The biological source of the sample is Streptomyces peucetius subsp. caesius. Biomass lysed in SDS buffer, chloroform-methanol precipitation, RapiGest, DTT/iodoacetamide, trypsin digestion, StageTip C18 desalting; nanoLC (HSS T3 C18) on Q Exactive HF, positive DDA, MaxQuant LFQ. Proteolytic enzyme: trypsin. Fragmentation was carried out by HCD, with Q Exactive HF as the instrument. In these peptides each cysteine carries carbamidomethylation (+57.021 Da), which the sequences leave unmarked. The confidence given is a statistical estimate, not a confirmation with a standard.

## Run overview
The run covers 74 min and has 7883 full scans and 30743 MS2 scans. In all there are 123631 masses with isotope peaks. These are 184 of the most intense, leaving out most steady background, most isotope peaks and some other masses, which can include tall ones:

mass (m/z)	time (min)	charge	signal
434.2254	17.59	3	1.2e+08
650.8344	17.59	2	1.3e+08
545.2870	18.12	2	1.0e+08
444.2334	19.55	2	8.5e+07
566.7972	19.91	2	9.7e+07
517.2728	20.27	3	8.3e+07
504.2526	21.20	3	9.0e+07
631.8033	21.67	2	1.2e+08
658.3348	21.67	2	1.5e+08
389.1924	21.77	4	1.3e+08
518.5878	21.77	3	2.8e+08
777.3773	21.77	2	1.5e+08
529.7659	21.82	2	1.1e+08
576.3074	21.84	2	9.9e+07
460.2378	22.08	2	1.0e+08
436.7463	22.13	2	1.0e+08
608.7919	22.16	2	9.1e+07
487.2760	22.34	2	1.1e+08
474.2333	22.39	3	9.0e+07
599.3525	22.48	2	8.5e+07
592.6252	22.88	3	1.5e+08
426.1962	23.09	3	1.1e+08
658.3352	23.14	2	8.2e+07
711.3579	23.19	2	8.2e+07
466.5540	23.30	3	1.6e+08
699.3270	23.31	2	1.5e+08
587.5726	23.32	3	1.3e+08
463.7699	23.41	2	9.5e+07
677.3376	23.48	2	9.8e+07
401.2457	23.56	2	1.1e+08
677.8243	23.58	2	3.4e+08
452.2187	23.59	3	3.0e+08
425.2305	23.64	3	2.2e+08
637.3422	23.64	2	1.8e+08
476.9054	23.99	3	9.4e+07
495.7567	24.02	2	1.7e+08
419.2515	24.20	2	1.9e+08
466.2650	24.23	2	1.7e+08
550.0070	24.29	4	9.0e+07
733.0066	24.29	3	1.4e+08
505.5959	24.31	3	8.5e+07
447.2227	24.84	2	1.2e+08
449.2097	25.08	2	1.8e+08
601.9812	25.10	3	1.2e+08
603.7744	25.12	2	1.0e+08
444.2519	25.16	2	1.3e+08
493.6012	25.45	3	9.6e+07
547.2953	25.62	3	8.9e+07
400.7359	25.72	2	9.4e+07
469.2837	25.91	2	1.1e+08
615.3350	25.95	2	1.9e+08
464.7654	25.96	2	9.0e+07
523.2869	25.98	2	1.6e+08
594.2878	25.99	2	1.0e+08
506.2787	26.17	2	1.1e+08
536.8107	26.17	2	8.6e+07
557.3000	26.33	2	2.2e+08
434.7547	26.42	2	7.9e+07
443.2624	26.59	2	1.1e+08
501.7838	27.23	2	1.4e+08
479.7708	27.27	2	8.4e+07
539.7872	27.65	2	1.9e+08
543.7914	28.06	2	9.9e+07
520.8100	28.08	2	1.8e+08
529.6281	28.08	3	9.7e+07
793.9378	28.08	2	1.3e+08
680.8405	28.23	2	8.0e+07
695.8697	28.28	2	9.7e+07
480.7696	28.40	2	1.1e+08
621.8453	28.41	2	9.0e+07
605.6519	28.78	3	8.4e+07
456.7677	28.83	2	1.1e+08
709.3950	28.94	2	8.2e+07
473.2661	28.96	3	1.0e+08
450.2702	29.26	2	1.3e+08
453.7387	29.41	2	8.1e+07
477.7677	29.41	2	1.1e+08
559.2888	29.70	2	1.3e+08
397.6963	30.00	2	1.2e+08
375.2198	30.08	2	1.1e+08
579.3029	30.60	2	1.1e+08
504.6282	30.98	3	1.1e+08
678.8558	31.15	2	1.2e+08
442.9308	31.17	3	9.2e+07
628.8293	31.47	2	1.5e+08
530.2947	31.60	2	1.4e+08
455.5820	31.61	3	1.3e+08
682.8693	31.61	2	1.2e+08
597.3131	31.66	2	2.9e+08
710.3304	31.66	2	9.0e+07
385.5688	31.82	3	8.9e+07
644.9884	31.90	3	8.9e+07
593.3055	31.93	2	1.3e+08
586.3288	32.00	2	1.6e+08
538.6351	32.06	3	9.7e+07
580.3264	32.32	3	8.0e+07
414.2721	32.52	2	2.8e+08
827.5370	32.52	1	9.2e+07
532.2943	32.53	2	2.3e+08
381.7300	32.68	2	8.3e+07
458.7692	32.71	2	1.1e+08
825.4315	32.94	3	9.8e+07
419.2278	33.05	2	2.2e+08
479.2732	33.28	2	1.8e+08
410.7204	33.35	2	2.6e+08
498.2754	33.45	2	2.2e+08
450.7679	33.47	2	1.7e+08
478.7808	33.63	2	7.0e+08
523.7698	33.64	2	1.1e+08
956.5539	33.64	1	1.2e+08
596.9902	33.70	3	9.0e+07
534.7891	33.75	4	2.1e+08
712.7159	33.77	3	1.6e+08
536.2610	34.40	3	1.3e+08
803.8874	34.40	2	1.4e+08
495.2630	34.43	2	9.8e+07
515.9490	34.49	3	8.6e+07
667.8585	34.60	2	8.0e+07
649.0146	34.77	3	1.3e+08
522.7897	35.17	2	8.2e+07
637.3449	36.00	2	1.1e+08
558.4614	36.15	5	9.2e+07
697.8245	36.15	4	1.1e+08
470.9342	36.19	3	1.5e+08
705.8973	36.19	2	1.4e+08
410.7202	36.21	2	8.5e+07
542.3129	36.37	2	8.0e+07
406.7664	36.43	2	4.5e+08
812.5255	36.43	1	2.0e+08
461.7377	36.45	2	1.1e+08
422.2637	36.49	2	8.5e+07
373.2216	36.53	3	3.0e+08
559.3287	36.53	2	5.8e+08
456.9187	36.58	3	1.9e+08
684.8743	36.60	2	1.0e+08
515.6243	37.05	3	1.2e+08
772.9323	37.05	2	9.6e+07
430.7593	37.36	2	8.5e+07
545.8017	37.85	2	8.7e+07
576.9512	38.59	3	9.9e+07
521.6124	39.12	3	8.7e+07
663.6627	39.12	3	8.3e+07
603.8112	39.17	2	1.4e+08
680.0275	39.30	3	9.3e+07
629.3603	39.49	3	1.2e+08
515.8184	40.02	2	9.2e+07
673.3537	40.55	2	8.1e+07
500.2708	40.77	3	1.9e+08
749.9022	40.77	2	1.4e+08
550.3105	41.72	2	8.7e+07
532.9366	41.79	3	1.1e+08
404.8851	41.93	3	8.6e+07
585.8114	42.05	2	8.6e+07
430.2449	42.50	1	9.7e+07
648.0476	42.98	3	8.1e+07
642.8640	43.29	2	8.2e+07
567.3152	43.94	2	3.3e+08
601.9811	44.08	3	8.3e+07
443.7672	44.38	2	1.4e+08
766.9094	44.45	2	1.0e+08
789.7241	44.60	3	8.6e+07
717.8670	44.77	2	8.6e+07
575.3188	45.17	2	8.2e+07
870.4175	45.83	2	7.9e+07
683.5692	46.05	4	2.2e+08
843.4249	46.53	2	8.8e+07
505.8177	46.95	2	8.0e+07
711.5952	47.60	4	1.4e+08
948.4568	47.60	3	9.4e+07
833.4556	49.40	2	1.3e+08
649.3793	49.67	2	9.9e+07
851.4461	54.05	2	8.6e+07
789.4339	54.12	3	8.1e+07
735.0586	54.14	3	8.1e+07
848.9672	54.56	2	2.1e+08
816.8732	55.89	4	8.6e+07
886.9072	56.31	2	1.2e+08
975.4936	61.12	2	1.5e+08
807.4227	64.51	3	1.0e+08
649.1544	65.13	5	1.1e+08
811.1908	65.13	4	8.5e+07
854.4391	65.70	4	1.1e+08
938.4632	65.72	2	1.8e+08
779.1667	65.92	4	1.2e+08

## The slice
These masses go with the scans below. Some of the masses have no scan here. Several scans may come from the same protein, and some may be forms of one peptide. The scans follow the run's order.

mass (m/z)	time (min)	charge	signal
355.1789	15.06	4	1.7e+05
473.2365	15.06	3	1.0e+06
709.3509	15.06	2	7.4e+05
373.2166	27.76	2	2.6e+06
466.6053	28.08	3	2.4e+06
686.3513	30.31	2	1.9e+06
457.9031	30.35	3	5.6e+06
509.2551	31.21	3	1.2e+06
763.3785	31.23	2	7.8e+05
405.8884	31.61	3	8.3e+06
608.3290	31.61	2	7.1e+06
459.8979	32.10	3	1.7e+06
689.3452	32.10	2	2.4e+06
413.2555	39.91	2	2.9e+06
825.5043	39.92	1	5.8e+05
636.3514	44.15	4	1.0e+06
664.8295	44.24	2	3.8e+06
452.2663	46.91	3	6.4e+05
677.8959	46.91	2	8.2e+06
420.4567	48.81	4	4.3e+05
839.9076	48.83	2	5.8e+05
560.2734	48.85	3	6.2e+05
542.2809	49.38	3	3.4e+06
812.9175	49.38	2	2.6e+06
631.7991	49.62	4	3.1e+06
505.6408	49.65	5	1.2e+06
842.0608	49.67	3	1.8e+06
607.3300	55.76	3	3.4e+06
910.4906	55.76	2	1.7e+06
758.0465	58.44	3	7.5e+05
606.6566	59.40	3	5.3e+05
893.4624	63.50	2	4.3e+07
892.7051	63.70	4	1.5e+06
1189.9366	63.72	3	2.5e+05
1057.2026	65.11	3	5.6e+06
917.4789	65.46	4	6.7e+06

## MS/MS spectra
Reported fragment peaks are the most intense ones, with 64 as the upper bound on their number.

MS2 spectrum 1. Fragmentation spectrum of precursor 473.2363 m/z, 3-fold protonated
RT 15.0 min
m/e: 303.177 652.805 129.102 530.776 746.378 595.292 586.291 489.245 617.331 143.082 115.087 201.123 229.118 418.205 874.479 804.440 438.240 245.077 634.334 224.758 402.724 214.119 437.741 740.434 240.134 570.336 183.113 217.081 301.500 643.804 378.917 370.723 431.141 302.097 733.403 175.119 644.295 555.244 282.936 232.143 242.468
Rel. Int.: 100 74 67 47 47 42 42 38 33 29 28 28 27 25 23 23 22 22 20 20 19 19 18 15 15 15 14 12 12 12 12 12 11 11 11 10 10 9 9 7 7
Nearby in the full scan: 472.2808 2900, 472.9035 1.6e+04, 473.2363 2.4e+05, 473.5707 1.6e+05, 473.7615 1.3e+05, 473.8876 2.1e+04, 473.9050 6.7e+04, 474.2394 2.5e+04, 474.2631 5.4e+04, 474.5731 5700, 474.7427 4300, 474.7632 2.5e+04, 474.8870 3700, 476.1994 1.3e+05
Candidates, best first:
- IDEGEKEKADAGR (confident, 99%)
From: FxSxx-COOH system tetratricopeptide repeat protein (fxsT, A0ABY6I2X8)
Peak labels: y1 (175.119); a2 (201.123); internal DE-CO (217.081); b2 (229.118); y2 (232.143); internal DE (245.077); internal DEG (302.097); y3 (303.177); y4 (418.205); internal DEGE (431.141); y8^2 (437.741); y5 (489.245); y10^2 (530.776); y11-H2O^2 (586.291); y11^2 (595.292); y6 (617.331); y12-H2O^2 (643.804); y12-NH3^2 (644.295); y12^2 (652.805); y7 (746.378); y8 (874.479)

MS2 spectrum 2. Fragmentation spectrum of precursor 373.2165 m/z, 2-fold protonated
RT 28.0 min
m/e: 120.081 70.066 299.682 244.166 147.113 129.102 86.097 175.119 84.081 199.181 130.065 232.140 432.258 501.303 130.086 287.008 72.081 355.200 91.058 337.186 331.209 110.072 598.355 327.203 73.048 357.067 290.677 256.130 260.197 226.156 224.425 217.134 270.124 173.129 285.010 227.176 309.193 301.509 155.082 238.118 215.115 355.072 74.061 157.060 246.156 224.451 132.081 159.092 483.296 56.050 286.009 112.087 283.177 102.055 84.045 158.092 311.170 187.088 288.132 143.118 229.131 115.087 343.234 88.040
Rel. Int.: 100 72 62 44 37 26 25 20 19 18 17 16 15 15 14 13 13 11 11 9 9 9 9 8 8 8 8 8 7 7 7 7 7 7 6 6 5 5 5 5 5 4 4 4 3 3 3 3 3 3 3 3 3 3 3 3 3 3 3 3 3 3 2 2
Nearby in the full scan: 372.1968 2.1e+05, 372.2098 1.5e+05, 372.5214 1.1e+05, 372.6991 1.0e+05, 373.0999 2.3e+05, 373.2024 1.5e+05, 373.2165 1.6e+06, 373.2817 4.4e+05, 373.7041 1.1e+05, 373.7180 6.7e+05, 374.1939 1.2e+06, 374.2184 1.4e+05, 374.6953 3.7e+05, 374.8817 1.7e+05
Candidates, best first:
- FPGTVPK (confident, 98%)
From: FxSxx-COOH system tetratricopeptide repeat protein (fxsT, A0ABY6I2X8)
Peak labels: immonium P (70.066); immonium V (72.081); immonium T (74.061); immonium K-NH3 (84.081); immonium F (120.081); y1-H2O (129.102); y1-NH3 (130.086); y1 (147.113); internal PG (155.082); a2 (217.134); y2-H2O (226.156); internal PGT-H2O (238.118); y2 (244.166); internal PGT (256.130); y6-H2O^2 (290.677); y6^2 (299.682); y3 (343.234); internal PGTV (355.200); y5-H2O (483.296); y5 (501.303); y6 (598.355)

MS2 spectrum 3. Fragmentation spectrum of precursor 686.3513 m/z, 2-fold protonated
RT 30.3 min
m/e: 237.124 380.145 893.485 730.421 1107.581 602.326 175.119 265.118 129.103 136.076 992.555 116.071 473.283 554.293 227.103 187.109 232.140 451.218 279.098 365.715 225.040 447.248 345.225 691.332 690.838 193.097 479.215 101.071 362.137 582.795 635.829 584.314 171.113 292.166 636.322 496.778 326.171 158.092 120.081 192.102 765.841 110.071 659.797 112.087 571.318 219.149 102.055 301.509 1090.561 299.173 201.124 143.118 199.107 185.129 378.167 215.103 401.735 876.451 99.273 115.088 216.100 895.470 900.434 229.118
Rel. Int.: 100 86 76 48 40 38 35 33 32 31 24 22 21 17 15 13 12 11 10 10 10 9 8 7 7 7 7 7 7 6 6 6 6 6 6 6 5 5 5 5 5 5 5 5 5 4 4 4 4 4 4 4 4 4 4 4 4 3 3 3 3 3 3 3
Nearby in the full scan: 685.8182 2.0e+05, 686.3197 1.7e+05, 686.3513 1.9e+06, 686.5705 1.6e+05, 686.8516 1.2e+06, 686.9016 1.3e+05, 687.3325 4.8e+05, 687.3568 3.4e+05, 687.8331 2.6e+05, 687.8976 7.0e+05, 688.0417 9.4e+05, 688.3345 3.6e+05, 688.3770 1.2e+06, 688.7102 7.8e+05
Candidates, best first:
- TYDVYKEQLGR (confident, 99%)
From: FxSxx-COOH system tetratricopeptide repeat protein (fxsT, A0ABY6I2X8)
Peak labels: immonium Q (101.071); immonium E (102.055); immonium R-NH3 (112.087); immonium Y (136.076); internal LG-CO (143.118); y1-NH3 (158.092); internal LG (171.113); y1 (175.119); internal DV-CO (187.109); internal DV (215.103); y2 (232.140); a2 (237.124); b2 (265.118); internal YD (279.098); internal YK (292.166); internal QLG (299.173); y3 (345.225); b3-H2O (362.137); y6^2 (365.715); internal YDV (378.167); b3 (380.145); y7^2 (447.248); a4 (451.218); y4 (473.283); b4 (479.215); y8^2 (496.778); y9^2 (554.293); y5-H2O (584.314); y5 (602.326); y10^2 (635.829); y6 (730.421); y7-NH3 (876.451); y7 (893.485); y8 (992.555); y9-NH3 (1090.561); y9 (1107.581)

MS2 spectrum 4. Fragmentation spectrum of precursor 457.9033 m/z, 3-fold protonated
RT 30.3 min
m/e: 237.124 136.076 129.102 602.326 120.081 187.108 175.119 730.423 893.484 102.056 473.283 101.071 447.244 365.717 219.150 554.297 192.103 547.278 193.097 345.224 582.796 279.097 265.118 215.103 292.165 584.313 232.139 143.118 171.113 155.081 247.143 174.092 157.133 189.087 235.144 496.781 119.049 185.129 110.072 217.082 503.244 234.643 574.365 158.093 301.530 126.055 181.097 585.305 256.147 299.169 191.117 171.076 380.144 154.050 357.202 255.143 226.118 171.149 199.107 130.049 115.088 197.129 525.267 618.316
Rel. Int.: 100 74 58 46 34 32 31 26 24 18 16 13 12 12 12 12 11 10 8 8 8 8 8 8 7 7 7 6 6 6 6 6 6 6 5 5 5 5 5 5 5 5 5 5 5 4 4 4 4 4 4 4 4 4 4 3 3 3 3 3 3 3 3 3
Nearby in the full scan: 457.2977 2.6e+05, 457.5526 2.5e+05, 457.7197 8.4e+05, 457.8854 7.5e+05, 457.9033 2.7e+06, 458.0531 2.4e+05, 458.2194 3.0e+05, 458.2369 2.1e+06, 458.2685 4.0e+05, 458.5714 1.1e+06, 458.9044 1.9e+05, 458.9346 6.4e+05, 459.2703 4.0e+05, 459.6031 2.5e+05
Same neutral mass as scan 3, at another charge and at about the same time. Shared peaks include that scan's y4, y5, y6, y6^2, y7, y7^2, y8^2 and y9^2.
Candidates, best first:
- TYDVYKEQLGR (confident, 99%)
From: FxSxx-COOH system tetratricopeptide repeat protein (fxsT, A0ABY6I2X8)
Peak labels: immonium Q (101.071); immonium E (102.056); immonium Y (136.076); internal LG-CO (143.118); y1-NH3 (158.093); internal LG (171.113); y1 (175.119); internal DV-CO (187.108); internal DV (215.103); y2 (232.139); a2 (237.124); b2 (265.118); internal YD (279.097); internal YK (292.165); internal QLG (299.169); y3 (345.224); y6-NH3^2 (357.202); y6^2 (365.717); b3 (380.144); y7^2 (447.244); y4 (473.283); y8^2 (496.781); y9^2 (554.297); y5-H2O (584.313); y5-NH3 (585.305); y5 (602.326); y6 (730.423); y7 (893.484)

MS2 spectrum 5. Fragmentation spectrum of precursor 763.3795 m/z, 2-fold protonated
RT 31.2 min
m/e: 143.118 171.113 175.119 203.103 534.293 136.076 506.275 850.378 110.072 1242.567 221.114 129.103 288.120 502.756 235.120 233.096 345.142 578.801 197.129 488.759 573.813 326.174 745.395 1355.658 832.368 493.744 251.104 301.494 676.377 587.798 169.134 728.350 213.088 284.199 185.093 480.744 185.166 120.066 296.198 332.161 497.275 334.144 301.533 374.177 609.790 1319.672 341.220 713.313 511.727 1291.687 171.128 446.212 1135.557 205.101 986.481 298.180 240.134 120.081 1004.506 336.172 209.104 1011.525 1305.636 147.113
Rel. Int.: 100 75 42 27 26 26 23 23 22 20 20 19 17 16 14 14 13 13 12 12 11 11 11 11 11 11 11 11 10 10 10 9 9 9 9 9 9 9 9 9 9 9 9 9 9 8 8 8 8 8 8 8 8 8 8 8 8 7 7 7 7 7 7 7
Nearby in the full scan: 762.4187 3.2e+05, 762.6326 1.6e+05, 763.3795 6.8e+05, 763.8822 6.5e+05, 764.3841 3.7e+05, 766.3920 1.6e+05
Candidates, best first:
- AVLGPTHPHTYMTT (confident, 99%)
From: FxSxx-COOH system tetratricopeptide repeat protein (fxsT, A0ABY6I2X8)
Peak labels: immonium H (110.072); y1 (120.066); immonium Y (136.076); a2 (143.118); b2 (171.113); y2-H2O (203.103); internal MT-CO (205.101); y2 (221.114); internal MT (233.096); internal HP (235.120); b3 (284.199); y3-H2O (334.144); b4 (341.220); b10-H2O^2 (497.275); b10^2 (506.275); b11-H2O^2 (578.801); b11^2 (587.798); b7 (676.377); y7-H2O (832.368); y7 (850.378); b10 (1011.525); y11 (1242.567); b12 (1305.636); y12 (1355.658)

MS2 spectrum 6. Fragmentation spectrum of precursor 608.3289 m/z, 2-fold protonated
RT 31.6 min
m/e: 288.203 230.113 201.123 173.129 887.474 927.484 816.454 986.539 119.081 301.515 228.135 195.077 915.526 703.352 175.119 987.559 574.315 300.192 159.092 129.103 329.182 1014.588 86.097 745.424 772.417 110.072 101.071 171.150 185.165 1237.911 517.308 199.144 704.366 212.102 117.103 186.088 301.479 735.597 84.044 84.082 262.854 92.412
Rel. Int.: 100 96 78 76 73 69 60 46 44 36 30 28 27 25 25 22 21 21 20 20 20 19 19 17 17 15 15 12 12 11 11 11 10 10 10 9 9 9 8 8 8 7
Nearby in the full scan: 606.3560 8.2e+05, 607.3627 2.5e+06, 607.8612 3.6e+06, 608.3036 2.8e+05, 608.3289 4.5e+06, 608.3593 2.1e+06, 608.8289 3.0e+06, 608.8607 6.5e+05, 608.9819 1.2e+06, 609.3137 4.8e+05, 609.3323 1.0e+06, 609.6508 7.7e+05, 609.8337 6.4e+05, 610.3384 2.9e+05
Candidates, best first:
- TQVALEYVHR (confident, 98%)
From: FxSxx-COOH system tetratricopeptide repeat protein (fxsT, A0ABY6I2X8)
Peak labels: immonium E-H2O (84.044); immonium L/I (86.097); immonium Q (101.071); immonium H (110.072); y1 (175.119); b2-H2O (212.102); b2 (230.113); b3 (329.182); y4 (574.315); y5 (703.352); y7 (887.474); y8 (986.539)
Looks chimeric with: TVVVAVEDRVK, charge 2, m/z 607.86; its peaks: b2 (201.123); b3 (300.192); y4 (517.308); y6 (745.424); y7 (816.454); y8 (915.526); y9 (1014.588)

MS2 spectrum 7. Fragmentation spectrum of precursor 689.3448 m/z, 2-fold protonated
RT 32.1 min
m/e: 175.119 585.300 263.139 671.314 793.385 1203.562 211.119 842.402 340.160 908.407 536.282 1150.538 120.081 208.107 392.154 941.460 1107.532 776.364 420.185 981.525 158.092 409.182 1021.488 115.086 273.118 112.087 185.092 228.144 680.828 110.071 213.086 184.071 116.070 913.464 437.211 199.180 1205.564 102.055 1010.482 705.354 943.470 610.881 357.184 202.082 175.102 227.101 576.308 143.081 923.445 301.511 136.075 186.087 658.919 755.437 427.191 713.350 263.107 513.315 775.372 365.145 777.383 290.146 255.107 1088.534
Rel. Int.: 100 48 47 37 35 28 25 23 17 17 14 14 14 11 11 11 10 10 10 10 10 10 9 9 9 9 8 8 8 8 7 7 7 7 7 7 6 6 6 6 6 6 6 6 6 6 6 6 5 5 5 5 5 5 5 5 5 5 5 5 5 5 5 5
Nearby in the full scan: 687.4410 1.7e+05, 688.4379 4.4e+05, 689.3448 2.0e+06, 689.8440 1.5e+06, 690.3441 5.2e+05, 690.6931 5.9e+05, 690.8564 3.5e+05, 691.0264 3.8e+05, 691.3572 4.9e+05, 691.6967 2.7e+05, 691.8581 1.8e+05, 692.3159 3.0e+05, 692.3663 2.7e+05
Candidates, best first:
- AREIDQEVFDR (confident, 99%)
From: FxSxx-COOH system tetratricopeptide repeat protein (fxsT, A0ABY6I2X8)
Peak labels: immonium E (102.055); immonium R-NH3 (112.087); immonium F (120.081); y1-NH3 (158.092); y1 (175.119); b2-NH3 (211.119); b2 (228.144); y2-NH3 (273.118); y2 (290.146); b3-NH3 (340.160); b3 (357.184); y3-NH3 (420.185); y3 (437.211); y4 (536.282); b5 (585.300); precursor-NH3^2 (680.828); b6 (713.350); y6-H2O (775.372); y6-NH3 (776.364); y6 (793.385); b7 (842.402); y7 (908.407); b8-H2O (923.445); b8 (941.460); y8 (1021.488); b9 (1088.534); y9 (1150.538); b10 (1203.562)

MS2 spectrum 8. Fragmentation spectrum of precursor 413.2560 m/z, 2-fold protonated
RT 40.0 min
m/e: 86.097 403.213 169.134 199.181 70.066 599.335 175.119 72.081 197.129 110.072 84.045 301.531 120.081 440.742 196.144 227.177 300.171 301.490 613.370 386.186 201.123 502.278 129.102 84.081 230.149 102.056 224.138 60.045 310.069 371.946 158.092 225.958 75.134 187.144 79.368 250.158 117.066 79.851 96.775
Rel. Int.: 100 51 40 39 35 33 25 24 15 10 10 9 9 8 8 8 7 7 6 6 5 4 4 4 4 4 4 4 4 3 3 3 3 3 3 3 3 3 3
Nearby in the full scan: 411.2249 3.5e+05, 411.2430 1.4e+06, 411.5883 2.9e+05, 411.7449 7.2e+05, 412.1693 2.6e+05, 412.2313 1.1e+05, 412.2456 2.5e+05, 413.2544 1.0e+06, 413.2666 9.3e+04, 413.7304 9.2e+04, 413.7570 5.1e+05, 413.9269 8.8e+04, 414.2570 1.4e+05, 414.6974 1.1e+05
Candidates, best first:
- ILPVPMR (probable, 95%)
From: FxSxx-COOH system tetratricopeptide repeat protein (fxsT, A0ABY6I2X8)
Peak labels: immonium P (70.066); immonium V (72.081); immonium L/I (86.097); y1-NH3 (158.092); internal PV-CO (169.134); y1 (175.119); internal PV (197.129); a2 (199.181); b2 (227.177); y5^2 (300.171); y3-NH3 (386.186); y3 (403.213); y4 (502.278); y5 (599.335)

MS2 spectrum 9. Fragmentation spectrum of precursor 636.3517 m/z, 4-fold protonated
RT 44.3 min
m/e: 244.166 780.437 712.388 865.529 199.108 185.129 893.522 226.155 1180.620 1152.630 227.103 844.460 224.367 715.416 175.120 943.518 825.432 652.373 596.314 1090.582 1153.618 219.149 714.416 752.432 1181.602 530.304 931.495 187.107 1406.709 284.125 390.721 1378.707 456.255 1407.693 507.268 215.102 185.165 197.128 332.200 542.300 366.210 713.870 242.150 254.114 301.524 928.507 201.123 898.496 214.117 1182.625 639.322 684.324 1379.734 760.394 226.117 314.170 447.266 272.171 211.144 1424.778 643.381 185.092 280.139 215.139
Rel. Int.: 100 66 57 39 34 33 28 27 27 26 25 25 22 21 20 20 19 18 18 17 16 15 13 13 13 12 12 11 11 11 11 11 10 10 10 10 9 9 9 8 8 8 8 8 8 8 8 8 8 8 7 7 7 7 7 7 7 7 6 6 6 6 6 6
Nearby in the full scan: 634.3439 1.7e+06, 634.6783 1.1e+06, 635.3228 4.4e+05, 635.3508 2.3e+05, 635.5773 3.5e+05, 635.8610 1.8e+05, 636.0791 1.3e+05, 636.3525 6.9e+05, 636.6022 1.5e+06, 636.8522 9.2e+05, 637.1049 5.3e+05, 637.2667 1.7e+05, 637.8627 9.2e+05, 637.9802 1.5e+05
Candidates, best first:
- ALDRPVQLPEPSSPGPRFPGTVPK (probable, 90%)
From: FxSxx-COOH system tetratricopeptide repeat protein (fxsT, A0ABY6I2X8)
Peak labels: b2 (185.129); y2-H2O (226.155); y5-H2O^2 (242.150); y2 (244.166); b7^2 (390.721); b8^2 (447.266); b4 (456.255); b6 (652.373); y14^2 (712.388); b7 (780.437); y16^2 (825.432); a8 (865.529); b8 (893.522)

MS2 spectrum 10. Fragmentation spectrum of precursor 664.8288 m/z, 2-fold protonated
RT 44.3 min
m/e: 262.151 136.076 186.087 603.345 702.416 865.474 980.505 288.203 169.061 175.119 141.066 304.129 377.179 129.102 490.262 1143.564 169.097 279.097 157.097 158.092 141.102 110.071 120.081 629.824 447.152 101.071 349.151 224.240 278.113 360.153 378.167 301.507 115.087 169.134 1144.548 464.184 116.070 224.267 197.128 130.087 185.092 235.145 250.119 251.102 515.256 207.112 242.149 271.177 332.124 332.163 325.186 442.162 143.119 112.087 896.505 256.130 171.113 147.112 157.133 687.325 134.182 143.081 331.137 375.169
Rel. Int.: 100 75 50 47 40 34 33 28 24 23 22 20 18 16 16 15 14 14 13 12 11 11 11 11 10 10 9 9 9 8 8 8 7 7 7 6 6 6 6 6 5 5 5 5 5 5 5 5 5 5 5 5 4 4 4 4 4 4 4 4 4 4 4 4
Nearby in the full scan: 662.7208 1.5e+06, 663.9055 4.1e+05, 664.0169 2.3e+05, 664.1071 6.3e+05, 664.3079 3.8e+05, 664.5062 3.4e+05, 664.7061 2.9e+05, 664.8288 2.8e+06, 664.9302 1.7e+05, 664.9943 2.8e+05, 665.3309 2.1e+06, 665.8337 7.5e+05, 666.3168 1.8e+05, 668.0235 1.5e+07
Candidates, best first:
- ANYDYVLIDSR (confident, 99%)
From: FxSxx-COOH system tetratricopeptide repeat protein (fxsT, A0ABY6I2X8)
Peak labels: immonium R-NH3 (112.087); immonium Y (136.076); a2 (158.092); b2-NH3 (169.061); y1 (175.119); b2 (186.087); internal NY-CO (250.119); internal YD-CO (251.102); y2 (262.151); internal NY (278.113); internal YD (279.097); b3-H2O (331.137); b3-NH3 (332.124); b3 (349.151); y3-NH3 (360.153); y3 (377.179); internal DYV (378.167); internal YDY (442.162); b4-NH3 (447.152); y4 (490.262); y5 (603.345); y6 (702.416); y7 (865.474); y8 (980.505); y9 (1143.564)

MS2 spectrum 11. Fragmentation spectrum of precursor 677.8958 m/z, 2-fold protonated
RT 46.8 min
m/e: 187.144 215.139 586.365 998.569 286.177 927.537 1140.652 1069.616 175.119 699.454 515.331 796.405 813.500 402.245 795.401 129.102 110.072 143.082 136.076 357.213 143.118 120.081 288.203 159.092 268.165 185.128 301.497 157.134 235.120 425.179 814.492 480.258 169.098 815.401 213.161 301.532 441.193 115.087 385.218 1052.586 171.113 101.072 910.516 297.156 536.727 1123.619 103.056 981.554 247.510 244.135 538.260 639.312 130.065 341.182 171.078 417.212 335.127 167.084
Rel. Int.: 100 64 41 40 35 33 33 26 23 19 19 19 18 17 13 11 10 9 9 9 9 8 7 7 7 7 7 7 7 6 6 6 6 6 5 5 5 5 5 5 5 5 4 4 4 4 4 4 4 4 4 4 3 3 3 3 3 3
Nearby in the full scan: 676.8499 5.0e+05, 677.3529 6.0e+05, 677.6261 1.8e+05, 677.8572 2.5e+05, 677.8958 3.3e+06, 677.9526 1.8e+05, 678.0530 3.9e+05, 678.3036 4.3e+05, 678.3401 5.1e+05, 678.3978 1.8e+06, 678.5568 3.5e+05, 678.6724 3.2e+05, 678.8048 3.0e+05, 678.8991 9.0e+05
Candidates, best first:
- TLAAANNLALNLR (confident, 99%)
From: FxSxx-COOH system tetratricopeptide repeat protein (fxsT, A0ABY6I2X8)
Peak labels: internal AA-CO (115.087); internal AA (143.082); internal LA-CO (157.134); y1 (175.119); internal LA (185.128); a2 (187.144); b2 (215.139); b3-H2O (268.165); b3 (286.177); y2 (288.203); b4 (357.213); y3-NH3 (385.218); y3 (402.245); y4 (515.331); y5 (586.365); b7-NH3 (639.312); y6 (699.454); y7 (813.500); y8-NH3 (910.516); y8 (927.537); y9-NH3 (981.554); y9 (998.569); y10-NH3 (1052.586); y10 (1069.616); y11-NH3 (1123.619); y11 (1140.652)

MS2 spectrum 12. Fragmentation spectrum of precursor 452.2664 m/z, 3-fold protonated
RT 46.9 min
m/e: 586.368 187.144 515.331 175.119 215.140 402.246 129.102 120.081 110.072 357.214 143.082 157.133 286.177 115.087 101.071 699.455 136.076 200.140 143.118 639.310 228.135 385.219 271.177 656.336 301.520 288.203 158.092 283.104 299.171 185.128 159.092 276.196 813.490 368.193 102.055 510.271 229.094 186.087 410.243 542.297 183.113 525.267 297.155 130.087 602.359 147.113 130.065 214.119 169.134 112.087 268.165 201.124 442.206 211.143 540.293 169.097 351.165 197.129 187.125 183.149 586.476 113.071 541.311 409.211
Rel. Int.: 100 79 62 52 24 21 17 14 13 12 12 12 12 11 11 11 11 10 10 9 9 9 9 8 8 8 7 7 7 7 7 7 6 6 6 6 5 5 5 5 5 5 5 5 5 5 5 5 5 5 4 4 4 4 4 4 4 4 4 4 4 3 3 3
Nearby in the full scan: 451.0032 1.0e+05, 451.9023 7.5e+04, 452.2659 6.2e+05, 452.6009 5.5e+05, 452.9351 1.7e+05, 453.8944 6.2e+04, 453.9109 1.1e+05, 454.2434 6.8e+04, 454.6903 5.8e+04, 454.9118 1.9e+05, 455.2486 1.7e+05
The same neutral mass as scan 11, in a different charge state and at about the same time. The peaks in common include that scan's b4, y1, y2, y3, y4, y5, y6 and y7.
Candidates, best first:
- TLAAANNLALNLR (confident, 99%)
From: FxSxx-COOH system tetratricopeptide repeat protein (fxsT, A0ABY6I2X8)
Peak labels: immonium R-NH3 (112.087); internal AA-CO (115.087); internal AA (143.082); internal LA-CO (157.133); y1-NH3 (158.092); y1 (175.119); internal LA (185.128); internal AN (186.087); a2 (187.144); b2-H2O (197.129); internal NL-CO (200.140); internal AAA (214.119); b2 (215.140); internal NL (228.135); internal NN (229.094); b3-H2O (268.165); y2-NH3 (271.177); b3 (286.177); y2 (288.203); internal NLA (299.171); b4 (357.214); y3-NH3 (385.219); y3 (402.246); b5-H2O (410.243); y4 (515.331); b6-NH3 (525.267); b6 (542.297); y5 (586.368); b7-NH3 (639.310); b7 (656.336); y6 (699.455); y7 (813.490)

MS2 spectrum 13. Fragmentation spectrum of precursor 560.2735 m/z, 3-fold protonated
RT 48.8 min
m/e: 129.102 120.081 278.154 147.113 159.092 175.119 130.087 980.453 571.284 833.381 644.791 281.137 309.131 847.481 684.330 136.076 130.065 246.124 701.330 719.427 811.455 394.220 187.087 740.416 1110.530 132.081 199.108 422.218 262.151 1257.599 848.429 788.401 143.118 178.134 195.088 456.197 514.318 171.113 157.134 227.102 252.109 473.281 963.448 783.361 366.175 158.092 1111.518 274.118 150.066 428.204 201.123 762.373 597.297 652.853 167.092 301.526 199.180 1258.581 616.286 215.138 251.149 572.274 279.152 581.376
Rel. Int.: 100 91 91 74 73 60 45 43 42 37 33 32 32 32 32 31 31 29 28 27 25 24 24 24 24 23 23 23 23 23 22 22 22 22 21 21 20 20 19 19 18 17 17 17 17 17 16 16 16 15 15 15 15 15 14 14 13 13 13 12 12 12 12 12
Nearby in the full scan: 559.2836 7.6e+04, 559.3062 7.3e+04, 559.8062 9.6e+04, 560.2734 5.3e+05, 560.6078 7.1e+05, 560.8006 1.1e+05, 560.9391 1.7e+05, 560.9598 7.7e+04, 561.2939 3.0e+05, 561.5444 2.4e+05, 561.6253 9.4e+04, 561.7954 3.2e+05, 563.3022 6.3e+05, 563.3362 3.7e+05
Candidates, best first:
- LGGGHFFDALRDDMK (confident, 99%)
From: FxSxx-COOH system tetratricopeptide repeat protein (fxsT, A0ABY6I2X8)
Peak labels: immonium F (120.081); y1-H2O (129.102); y1-NH3 (130.087); a2 (143.118); y1 (147.113); b2 (171.113); internal GGH (252.109); y2 (278.154); internal GGGH (309.131); a5 (394.220); b5 (422.218); b13^2 (701.330); y14^2 (783.361); y7 (848.429); y8 (963.448); y9 (1110.530); y10 (1257.599)

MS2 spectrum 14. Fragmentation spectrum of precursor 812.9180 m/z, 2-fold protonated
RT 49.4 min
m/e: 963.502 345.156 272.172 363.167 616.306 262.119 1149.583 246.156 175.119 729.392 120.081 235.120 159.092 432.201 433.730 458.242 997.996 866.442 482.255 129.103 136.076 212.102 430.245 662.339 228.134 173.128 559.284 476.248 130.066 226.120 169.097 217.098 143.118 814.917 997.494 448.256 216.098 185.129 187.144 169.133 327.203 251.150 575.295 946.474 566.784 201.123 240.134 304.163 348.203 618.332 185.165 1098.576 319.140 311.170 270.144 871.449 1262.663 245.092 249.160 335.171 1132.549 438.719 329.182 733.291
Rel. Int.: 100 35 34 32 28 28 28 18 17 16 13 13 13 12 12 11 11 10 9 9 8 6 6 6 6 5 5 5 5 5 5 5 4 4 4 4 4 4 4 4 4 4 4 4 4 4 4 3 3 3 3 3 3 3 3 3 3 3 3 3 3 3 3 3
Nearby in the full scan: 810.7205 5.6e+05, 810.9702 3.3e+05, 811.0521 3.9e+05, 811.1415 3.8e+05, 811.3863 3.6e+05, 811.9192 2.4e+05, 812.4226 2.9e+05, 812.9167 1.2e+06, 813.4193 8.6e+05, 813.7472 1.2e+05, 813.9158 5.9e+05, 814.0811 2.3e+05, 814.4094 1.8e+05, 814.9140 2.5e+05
Candidates, best first:
- FNTIWPHLGPSEAR (confident, 99%)
From: FxSxx-COOH system tetratricopeptide repeat protein (fxsT, A0ABY6I2X8)
Peak labels: immonium F (120.081); immonium W (159.092); y1 (175.119); internal NT (216.098); internal PH (235.120); b2-NH3 (245.092); y2 (246.156); internal HL (251.150); b2 (262.119); internal NTI-H2O (311.170); internal NTI (329.182); a3 (335.171); b3-H2O (345.156); internal PHL (348.203); b3 (363.167); y8^2 (433.730); a4 (448.256); b4-H2O (458.242); b4 (476.248); y9^2 (482.255); y5 (559.284); y10-NH3^2 (566.784); y10^2 (575.295); y6 (616.306); y7 (729.392); y8 (866.442); y9-NH3 (946.474); y9 (963.502); y10-NH3 (1132.549); y10 (1149.583); y11 (1262.663)

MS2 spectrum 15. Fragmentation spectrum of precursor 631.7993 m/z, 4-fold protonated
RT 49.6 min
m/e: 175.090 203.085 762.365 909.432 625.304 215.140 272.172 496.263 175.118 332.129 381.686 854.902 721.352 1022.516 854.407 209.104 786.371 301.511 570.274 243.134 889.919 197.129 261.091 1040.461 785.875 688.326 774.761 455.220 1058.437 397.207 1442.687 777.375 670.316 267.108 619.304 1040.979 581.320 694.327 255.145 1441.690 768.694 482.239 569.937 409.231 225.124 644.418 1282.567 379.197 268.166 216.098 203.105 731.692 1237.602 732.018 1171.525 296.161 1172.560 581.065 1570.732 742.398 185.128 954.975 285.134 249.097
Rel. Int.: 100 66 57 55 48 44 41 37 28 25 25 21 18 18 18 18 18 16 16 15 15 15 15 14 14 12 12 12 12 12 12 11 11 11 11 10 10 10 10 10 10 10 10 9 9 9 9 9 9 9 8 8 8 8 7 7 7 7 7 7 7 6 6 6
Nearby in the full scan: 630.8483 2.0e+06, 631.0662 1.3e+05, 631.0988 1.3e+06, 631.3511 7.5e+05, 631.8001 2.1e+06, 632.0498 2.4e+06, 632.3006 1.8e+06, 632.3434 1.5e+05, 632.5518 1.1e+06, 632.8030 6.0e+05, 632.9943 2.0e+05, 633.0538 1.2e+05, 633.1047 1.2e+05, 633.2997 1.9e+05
Candidates, best first:
- AMELATEAHEGFSQIFHESHPR (confident, 99%)
From: FxSxx-COOH system tetratricopeptide repeat protein (fxsT, A0ABY6I2X8)
Peak labels: a2 (175.090); y1 (175.118); internal LA (185.128); b2 (203.085); y5^3 (209.104); internal EL-CO (215.140); internal SQ (216.098); internal EL-H2O (225.124); internal EL (243.134); internal HE-H2O (249.097); y2-NH3 (255.145); internal ME (261.091); internal HE (267.108); y2 (272.172); internal FH (285.134); b3 (332.129); y6^2 (381.686); y3 (409.231); y7^2 (455.220); y4 (496.263); y14^3 (569.937); y14^3 iso1 (570.274); y10^2 (619.304); y5 (625.304); y17^3 (670.316); y12^2 (721.352); y19^3 (731.692); y6 (762.365); y13^2 (785.875); y13^2 iso1 (786.371); y14^2 (854.407); y14^2 iso1 (854.902); y15^2 (889.919); y7 (909.432); y8 (1022.516); y10 (1237.602); y12 (1441.690); y12 iso1 (1442.687); y13 (1570.732)

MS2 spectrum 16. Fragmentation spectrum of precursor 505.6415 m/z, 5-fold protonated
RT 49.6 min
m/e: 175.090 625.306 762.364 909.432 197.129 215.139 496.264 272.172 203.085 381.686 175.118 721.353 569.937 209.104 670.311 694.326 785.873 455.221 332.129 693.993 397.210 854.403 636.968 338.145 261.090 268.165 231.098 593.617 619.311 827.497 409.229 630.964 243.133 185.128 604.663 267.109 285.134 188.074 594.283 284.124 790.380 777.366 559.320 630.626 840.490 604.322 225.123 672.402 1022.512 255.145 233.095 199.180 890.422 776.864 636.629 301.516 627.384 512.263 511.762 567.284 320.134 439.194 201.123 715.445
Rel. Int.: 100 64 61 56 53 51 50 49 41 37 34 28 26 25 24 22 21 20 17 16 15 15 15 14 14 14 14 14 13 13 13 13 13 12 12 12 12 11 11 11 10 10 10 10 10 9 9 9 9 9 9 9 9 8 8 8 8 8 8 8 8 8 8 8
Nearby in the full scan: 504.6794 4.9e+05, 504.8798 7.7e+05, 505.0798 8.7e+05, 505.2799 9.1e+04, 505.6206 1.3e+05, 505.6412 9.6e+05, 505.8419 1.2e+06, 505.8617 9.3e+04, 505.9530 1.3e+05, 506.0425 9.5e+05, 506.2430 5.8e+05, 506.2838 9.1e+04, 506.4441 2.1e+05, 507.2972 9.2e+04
The same neutral mass as scan 15, at another charge and at about the same time. The peaks in common include that scan's y7^2, y8, y10^2, y12^2, y13^2, y14^2, y14^3 and y17^3.
Candidates, best first:
- AMELATEAHEGFSQIFHESHPR (confident, 99%)
From: FxSxx-COOH system tetratricopeptide repeat protein (fxsT, A0ABY6I2X8)
Peak labels: a2 (175.090); y1 (175.118); internal LA (185.128); b2 (203.085); y5^3 (209.104); internal EL-CO (215.139); internal EL-H2O (225.123); internal TE (231.098); internal ME-CO (233.095); internal EL (243.133); y2-NH3 (255.145); internal ME (261.090); internal HE (267.109); y2 (272.172); internal FH (285.134); internal EAH-H2O (320.134); b3 (332.129); internal EAH (338.145); y6^2 (381.686); y3 (409.229); internal TEAH (439.194); y7^2 (455.221); y4 (496.264); y8^2 (511.762); y8^2 iso1 (512.263); y9-NH3^2 (567.284); y14^3 (569.937); y15^3 (593.617); y10^2 (619.311); y5 (625.306); y16^3 (636.629); y16^3 iso1 (636.968); y17^3 (670.311); y18^3 (693.993); y18^3 iso1 (694.326); y12^2 (721.353); y6 (762.364); y13-H2O^2 (776.864); y13-NH3^2 (777.366); y13^2 (785.873); y14^2 (854.403); y7 (909.432); y8 (1022.512)

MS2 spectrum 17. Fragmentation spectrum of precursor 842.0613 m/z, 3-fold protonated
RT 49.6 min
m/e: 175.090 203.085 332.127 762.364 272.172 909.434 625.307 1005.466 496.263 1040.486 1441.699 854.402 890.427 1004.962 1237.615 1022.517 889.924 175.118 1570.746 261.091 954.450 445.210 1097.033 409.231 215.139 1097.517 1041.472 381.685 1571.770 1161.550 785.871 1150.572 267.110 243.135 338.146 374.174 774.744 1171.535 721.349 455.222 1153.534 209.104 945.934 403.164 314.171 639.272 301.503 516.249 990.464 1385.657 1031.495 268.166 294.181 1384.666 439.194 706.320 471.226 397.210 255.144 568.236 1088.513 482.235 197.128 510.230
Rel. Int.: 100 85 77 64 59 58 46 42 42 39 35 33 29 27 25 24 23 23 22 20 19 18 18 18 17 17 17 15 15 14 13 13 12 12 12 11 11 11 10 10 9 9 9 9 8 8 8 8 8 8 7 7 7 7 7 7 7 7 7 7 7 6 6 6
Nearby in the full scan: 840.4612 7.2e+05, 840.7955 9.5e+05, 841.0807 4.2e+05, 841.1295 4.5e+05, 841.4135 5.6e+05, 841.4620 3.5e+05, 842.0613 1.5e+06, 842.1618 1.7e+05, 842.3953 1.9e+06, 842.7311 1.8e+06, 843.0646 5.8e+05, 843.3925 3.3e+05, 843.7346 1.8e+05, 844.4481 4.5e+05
Same neutral mass as scan 15, in a different charge state and at about the same time. The peaks in common include that scan's y8, y10, y12, y12^2, y13, y13^2, y14^2 and y15^2.
Candidates, best first:
- AMELATEAHEGFSQIFHESHPR (confident, 99%)
From: FxSxx-COOH system tetratricopeptide repeat protein (fxsT, A0ABY6I2X8)
Peak labels: a2 (175.090); y1 (175.118); b2 (203.085); internal AH (209.104); internal EL-CO (215.139); internal EL (243.135); y2-NH3 (255.144); internal ME (261.091); internal HE (267.110); y2 (272.172); internal ELA (314.171); b3 (332.127); internal EAH (338.146); internal MEL (374.174); y6^2 (381.685); y3 (409.231); internal TEAH (439.194); b4 (445.210); y7^2 (455.222); y4 (496.263); b5 (516.249); y5 (625.307); y12^2 (721.349); y6 (762.364); y13^2 (785.871); y14^2 (854.402); y15^2 (889.924); y15^2 iso1 (890.427); y7 (909.434); y16-NH3^2 (945.934); y17^2 (1004.962); y17^2 iso1 (1005.466); y8 (1022.517); y18-H2O^2 (1031.495); y18^2 (1040.486); y19-NH3^2 (1088.513); y19^2 (1097.033); y9 (1150.572); y20^2 (1161.550); y10 (1237.615); y11 (1384.666); y12 (1441.699); y13 (1570.746)

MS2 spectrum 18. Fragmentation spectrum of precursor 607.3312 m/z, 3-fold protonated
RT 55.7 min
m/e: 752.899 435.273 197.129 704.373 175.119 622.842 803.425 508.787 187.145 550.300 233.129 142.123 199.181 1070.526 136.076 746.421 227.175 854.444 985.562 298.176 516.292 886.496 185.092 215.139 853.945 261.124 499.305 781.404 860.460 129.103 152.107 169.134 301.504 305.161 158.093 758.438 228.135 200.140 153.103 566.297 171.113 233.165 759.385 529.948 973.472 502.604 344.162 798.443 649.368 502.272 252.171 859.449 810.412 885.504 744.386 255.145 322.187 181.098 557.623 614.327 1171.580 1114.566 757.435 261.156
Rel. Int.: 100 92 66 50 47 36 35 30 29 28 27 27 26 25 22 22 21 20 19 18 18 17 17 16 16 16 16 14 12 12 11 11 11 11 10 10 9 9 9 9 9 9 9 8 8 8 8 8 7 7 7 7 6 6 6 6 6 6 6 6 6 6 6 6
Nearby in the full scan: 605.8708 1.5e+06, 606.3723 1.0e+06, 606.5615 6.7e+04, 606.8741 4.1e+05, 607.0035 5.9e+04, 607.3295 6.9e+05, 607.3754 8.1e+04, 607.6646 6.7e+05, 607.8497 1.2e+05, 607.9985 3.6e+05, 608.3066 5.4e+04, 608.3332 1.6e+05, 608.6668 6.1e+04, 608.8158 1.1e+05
Candidates, best first:
- LTTPYIDRNPVDLFR (confident, 99%)
From: FxSxx-COOH system tetratricopeptide repeat protein (fxsT, A0ABY6I2X8)
Peak labels: immonium Y (136.076); y1-NH3 (158.093); y1 (175.119); a2 (187.145); b2-H2O (197.129); b2 (215.139); internal PY-CO (233.129); internal PY (261.124); b3-H2O (298.176); y2-NH3 (305.161); y2 (322.187); y3 (435.273); y12^3 (502.272); y12^3 iso1 (502.604); y8^2 (508.787); y4 (550.300); y9^2 (566.297); y10-NH3^2 (614.327); y10^2 (622.842); y5 (649.368); y11^2 (704.373); y12-NH3^2 (744.386); y6 (746.421); y12^2 (752.899); internal PYIDRN (759.385); y13^2 (803.425); y14^2 (853.945); y14^2 iso1 (854.444); y7 (860.460); y9-NH3 (1114.566)

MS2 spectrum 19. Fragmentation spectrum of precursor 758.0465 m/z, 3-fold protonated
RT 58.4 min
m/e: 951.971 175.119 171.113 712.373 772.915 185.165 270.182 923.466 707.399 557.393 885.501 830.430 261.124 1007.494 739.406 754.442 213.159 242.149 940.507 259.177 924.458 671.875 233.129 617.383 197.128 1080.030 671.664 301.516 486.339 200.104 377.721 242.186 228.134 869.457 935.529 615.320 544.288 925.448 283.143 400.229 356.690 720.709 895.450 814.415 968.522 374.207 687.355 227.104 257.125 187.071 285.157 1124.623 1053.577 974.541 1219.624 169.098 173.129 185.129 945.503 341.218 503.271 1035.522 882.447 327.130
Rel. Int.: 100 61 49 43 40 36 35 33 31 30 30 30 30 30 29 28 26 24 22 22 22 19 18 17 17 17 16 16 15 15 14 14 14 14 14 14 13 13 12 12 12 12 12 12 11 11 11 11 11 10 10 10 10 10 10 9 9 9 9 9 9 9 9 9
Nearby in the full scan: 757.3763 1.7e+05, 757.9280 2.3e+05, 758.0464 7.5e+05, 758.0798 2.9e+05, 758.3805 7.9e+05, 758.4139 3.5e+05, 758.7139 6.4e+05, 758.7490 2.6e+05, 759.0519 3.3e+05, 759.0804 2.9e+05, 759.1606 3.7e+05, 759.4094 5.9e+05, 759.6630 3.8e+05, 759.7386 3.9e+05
Candidates, best first:
- LGAQGGEDMAAASQEAIDLLRR (probable, 90%)
From: FxSxx-COOH system tetratricopeptide repeat protein (fxsT, A0ABY6I2X8)
Peak labels: b2 (171.113); y1 (175.119); b3 (242.149); internal GAQ (257.125); y4 (557.393); y12^2 (671.875); y13^2 (707.399); y14^2 (772.915); y15^2 (830.430); y17^2 (923.466); y18^2 (951.971); y19-NH3^2 (1007.494); y21^2 (1080.030)
Looks chimeric with: IVGIGEHDVDLALADHMVVLR, charge 3, m/z 758.08; its peaks: b2 (213.159); b3 (270.182); y4 (486.339); y5 (617.383); y6 (754.442); y8 (940.507); y10 (1124.623)

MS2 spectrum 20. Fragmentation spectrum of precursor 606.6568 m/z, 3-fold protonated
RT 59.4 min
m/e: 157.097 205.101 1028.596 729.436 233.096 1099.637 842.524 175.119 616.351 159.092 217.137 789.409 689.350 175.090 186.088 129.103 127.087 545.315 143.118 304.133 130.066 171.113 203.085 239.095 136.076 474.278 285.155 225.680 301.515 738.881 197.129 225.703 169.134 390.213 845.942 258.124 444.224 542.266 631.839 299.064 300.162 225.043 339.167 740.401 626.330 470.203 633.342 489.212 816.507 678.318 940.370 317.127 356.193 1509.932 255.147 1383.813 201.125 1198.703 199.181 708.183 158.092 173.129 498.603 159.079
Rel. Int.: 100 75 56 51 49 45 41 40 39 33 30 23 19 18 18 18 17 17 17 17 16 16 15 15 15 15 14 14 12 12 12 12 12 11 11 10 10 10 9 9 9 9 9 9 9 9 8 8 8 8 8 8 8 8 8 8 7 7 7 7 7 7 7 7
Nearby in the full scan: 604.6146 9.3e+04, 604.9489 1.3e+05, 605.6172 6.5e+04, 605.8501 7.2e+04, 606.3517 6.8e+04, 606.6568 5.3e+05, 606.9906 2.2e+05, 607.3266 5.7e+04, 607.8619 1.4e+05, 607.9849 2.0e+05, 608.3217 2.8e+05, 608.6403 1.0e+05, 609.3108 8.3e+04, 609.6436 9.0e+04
Candidates, best first:
- TMAMANVAWILAANGKR (confident, 99%)
From: FxSxx-COOH system tetratricopeptide repeat protein (fxsT, A0ABY6I2X8)
Peak labels: internal VA-CO (143.118); y1-NH3 (158.092); immonium W (159.092); internal VA (171.113); internal MA-CO (175.090); y1 (175.119); internal AN (186.088); internal MA (203.085); a2 (205.101); b2 (233.096); internal AW (258.124); internal ANV (285.155); y6-NH3^2 (300.162); b3 (304.133); internal MAN (317.127); internal ANVA (356.193); y4 (474.278); y5 (545.315); y6 (616.351); y7 (729.436); y8 (842.524); y9 (1028.596); y10 (1099.637); y11 (1198.703)

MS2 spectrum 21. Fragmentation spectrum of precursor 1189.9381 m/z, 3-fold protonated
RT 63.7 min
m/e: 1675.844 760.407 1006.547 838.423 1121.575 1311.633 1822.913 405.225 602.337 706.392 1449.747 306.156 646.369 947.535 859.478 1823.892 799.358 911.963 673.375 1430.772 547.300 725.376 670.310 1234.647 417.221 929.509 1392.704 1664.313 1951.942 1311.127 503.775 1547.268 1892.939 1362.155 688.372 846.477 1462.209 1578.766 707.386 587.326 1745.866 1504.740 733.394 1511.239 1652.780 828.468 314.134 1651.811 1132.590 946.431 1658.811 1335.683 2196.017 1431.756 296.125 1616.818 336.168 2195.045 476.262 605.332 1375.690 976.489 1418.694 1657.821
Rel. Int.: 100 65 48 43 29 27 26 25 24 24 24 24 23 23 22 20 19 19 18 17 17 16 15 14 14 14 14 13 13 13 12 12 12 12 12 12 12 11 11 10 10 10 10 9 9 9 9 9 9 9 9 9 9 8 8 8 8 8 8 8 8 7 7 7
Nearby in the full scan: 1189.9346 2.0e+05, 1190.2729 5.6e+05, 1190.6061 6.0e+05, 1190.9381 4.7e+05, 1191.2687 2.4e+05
Candidates, best first:
- IQPHAVSLTPESLGWEFPEGGTLDFVSAGKQNR (confident, 99%)
From: FxSxx-COOH system tetratricopeptide repeat protein (fxsT, A0ABY6I2X8)
Peak labels: internal PES-H2O (296.125); internal PHA (306.156); internal PES (314.134); internal PHAV (405.225); y3 (417.221); b4 (476.262); y9^2 (503.775); b5 (547.300); b11^2 (587.326); y5 (602.337); b6 (646.369); y6 (673.375); b14-NH3^2 (707.386); y14^2 (725.376); b7 (733.394); y7 (760.407); b8-H2O (828.468); y16^2 (838.423); b8 (846.477); y8 (859.478); y17^2 (911.963); b9-H2O (929.509); b9 (947.535); y18^2 (976.489); y9 (1006.547); y10 (1121.575); y11 (1234.647); y24^2 (1311.127); y24^2 iso1 (1311.633); y12 (1335.683); y13-NH3 (1375.690); y13 (1392.704); b14 (1430.772); y14-H2O (1431.756); y14 (1449.747); y28^2 (1511.239); y15 (1578.766); b15 (1616.818); y16-H2O (1657.821); y16-NH3 (1658.811); y16 (1675.844); b16 (1745.866); y17 (1822.913); b17 (1892.939); y18 (1951.942); y20 (2195.045)

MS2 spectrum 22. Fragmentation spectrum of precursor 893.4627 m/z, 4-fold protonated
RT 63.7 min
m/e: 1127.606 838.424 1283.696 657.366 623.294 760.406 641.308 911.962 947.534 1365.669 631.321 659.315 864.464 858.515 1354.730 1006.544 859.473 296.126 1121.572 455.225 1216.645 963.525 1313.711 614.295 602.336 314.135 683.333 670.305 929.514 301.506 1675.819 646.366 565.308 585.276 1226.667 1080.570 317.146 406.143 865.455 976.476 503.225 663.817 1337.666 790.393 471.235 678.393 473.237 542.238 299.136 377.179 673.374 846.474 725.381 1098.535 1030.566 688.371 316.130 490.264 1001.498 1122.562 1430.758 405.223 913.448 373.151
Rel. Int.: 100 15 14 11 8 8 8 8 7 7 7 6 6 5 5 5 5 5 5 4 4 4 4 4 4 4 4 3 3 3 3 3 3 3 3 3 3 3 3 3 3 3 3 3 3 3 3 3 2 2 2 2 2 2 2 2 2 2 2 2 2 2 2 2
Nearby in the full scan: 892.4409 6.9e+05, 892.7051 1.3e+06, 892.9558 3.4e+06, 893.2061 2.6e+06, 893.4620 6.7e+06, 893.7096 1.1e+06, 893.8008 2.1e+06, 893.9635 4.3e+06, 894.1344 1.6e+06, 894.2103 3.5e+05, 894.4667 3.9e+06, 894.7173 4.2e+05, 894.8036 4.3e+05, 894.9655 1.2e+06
Candidates, best first:
- IQPHAVSLTPESLGWEFPEGGTLDFVSAGKQNR isolated at M+3 (probable, 90%)
From: FxSxx-COOH system tetratricopeptide repeat protein (fxsT, A0ABY6I2X8)
Peak labels: internal PES-H2O (296.126); internal PES (314.135); internal GWE (373.151); internal PHAV (405.223); y5 (602.336); b6 (646.366); y6 (673.374); y14^2 (725.381); y7 (760.406); y16^2 (838.424); b8 (846.474); y8 (859.473); y17^2 (911.962); b9-H2O (929.514); b9 (947.534); y18^2 (976.476); y9 (1006.544); y10 (1121.572); y11-H2O (1216.645); b14 (1430.758); y16 (1675.819)

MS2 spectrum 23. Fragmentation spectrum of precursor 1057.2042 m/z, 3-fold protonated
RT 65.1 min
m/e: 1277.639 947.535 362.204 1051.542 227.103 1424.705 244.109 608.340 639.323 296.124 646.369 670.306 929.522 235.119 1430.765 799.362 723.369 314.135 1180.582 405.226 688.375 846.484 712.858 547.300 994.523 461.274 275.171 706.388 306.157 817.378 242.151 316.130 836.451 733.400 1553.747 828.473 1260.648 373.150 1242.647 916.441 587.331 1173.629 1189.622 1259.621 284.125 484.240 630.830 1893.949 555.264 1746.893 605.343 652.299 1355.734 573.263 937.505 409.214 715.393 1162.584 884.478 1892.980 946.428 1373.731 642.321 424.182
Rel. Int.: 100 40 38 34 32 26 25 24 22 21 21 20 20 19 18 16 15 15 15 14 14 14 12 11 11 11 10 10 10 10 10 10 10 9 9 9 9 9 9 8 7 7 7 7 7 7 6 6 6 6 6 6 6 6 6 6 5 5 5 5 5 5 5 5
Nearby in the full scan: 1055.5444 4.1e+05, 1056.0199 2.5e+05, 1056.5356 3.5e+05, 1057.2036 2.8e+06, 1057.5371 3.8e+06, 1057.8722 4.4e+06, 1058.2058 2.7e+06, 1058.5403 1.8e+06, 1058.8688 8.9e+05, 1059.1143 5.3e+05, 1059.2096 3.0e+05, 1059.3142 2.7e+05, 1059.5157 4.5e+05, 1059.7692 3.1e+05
Compared with scan 21, this peptide measures about 398.20 Da lighter. Shared peaks include scan 21's b5, b6, b7, b8, b9 and b14. Shifted by that mass: that scan's y6 to 275.171 (y3 here), y7 to 362.204 (y4 here), y8 to 461.274 (y5 here), y9 to 608.340 (y6 here), y10 to 723.369 (y7 here).
Candidates, best first:
- IQPHAVSLTPESLGWEFPEGGTLDFVSAGK (confident, 99%)
From: FxSxx-COOH system tetratricopeptide repeat protein (fxsT, A0ABY6I2X8)
Peak labels: internal PE (227.103); internal PH (235.119); b2 (242.151); internal GW (244.109); y3 (275.171); internal PEG (284.125); internal PES-H2O (296.124); internal PHA (306.157); internal PES (314.135); internal WE (316.130); y4 (362.204); internal GWE (373.150); internal PHAV (405.226); y5 (461.274); internal PESLG (484.240); b5 (547.300); internal PHAVSL (605.343); y6 (608.340); b12^2 (630.830); y13^2 (639.323); b6 (646.369); y14^2 (712.858); b7-H2O (715.393); y7 (723.369); b7 (733.400); b8-H2O (828.473); y8 (836.451); b8 (846.484); b9-H2O (929.522); y9 (937.505); b9 (947.535); y10 (994.523); y11 (1051.542); y12-H2O (1162.584); b11 (1173.629); y12 (1180.582); b12-H2O (1242.647); y13-H2O (1259.621); b12 (1260.648); y13 (1277.639); b13-H2O (1355.734); b13 (1373.731); y14 (1424.705); b14 (1430.765); y15 (1553.747)

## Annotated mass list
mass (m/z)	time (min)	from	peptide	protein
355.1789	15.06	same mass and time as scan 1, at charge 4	IDEGEKEKADAGR	fxsT
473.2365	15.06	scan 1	IDEGEKEKADAGR	fxsT
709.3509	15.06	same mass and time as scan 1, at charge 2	IDEGEKEKADAGR	fxsT
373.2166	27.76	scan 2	FPGTVPK	fxsT
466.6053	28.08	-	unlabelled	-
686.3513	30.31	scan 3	TYDVYKEQLGR	fxsT
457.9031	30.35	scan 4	TYDVYKEQLGR	fxsT
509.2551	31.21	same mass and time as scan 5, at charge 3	AVLGPTHPHTYMTT	fxsT
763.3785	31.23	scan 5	AVLGPTHPHTYMTT	fxsT
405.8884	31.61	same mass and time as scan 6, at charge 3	TQVALEYVHR	fxsT
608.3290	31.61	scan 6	TQVALEYVHR	fxsT
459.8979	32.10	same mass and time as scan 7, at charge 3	AREIDQEVFDR	fxsT
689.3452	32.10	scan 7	AREIDQEVFDR	fxsT
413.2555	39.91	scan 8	ILPVPMR	fxsT
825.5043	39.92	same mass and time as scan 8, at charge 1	ILPVPMR	fxsT
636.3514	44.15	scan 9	ALDRPVQLPEPSSPGPRFPGTVPK	fxsT
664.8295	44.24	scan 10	ANYDYVLIDSR	fxsT
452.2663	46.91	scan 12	TLAAANNLALNLR	fxsT
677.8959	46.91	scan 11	TLAAANNLALNLR	fxsT
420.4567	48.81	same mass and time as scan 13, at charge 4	LGGGHFFDALRDDMK	fxsT
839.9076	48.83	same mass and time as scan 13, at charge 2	LGGGHFFDALRDDMK	fxsT
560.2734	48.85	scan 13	LGGGHFFDALRDDMK	fxsT
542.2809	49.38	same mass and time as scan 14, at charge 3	FNTIWPHLGPSEAR	fxsT
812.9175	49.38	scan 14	FNTIWPHLGPSEAR	fxsT
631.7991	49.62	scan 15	AMELATEAHEGFSQIFHESHPR	fxsT
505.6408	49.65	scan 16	AMELATEAHEGFSQIFHESHPR	fxsT
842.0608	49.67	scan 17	AMELATEAHEGFSQIFHESHPR	fxsT
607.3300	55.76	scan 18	LTTPYIDRNPVDLFR	fxsT
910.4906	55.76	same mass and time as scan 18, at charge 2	LTTPYIDRNPVDLFR	fxsT
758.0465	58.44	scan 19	LGAQGGEDMAAASQEAIDLLRR	fxsT
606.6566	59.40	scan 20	TMAMANVAWILAANGKR	fxsT
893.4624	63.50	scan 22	IQPHAVSLTPESLGWEFPEGGTLDFVSAGKQNR isolated at M+3	fxsT
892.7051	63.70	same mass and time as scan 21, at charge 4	IQPHAVSLTPESLGWEFPEGGTLDFVSAGKQNR	fxsT
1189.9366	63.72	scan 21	IQPHAVSLTPESLGWEFPEGGTLDFVSAGKQNR	fxsT
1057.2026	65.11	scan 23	IQPHAVSLTPESLGWEFPEGGTLDFVSAGK	fxsT
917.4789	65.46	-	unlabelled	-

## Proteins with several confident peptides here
- Scans 1, 2, 3, 4, 5, 6, 7, 8, 9, 10, 11, 12, 13, 14, 15, 16, 17, 18, 19, 20, 21, 22 and 23: 18 peptides of FxSxx-COOH system tetratricopeptide repeat protein (fxsT, A0ABY6I2X8). These scans cover residues 22-38, 98-130, 148-173, 223-242, 434-448, 461-484, 534-543, 573-594, 855-868, 950-963, 979-1013, 1021-1031 and 1070-1080 of its 1313 residues.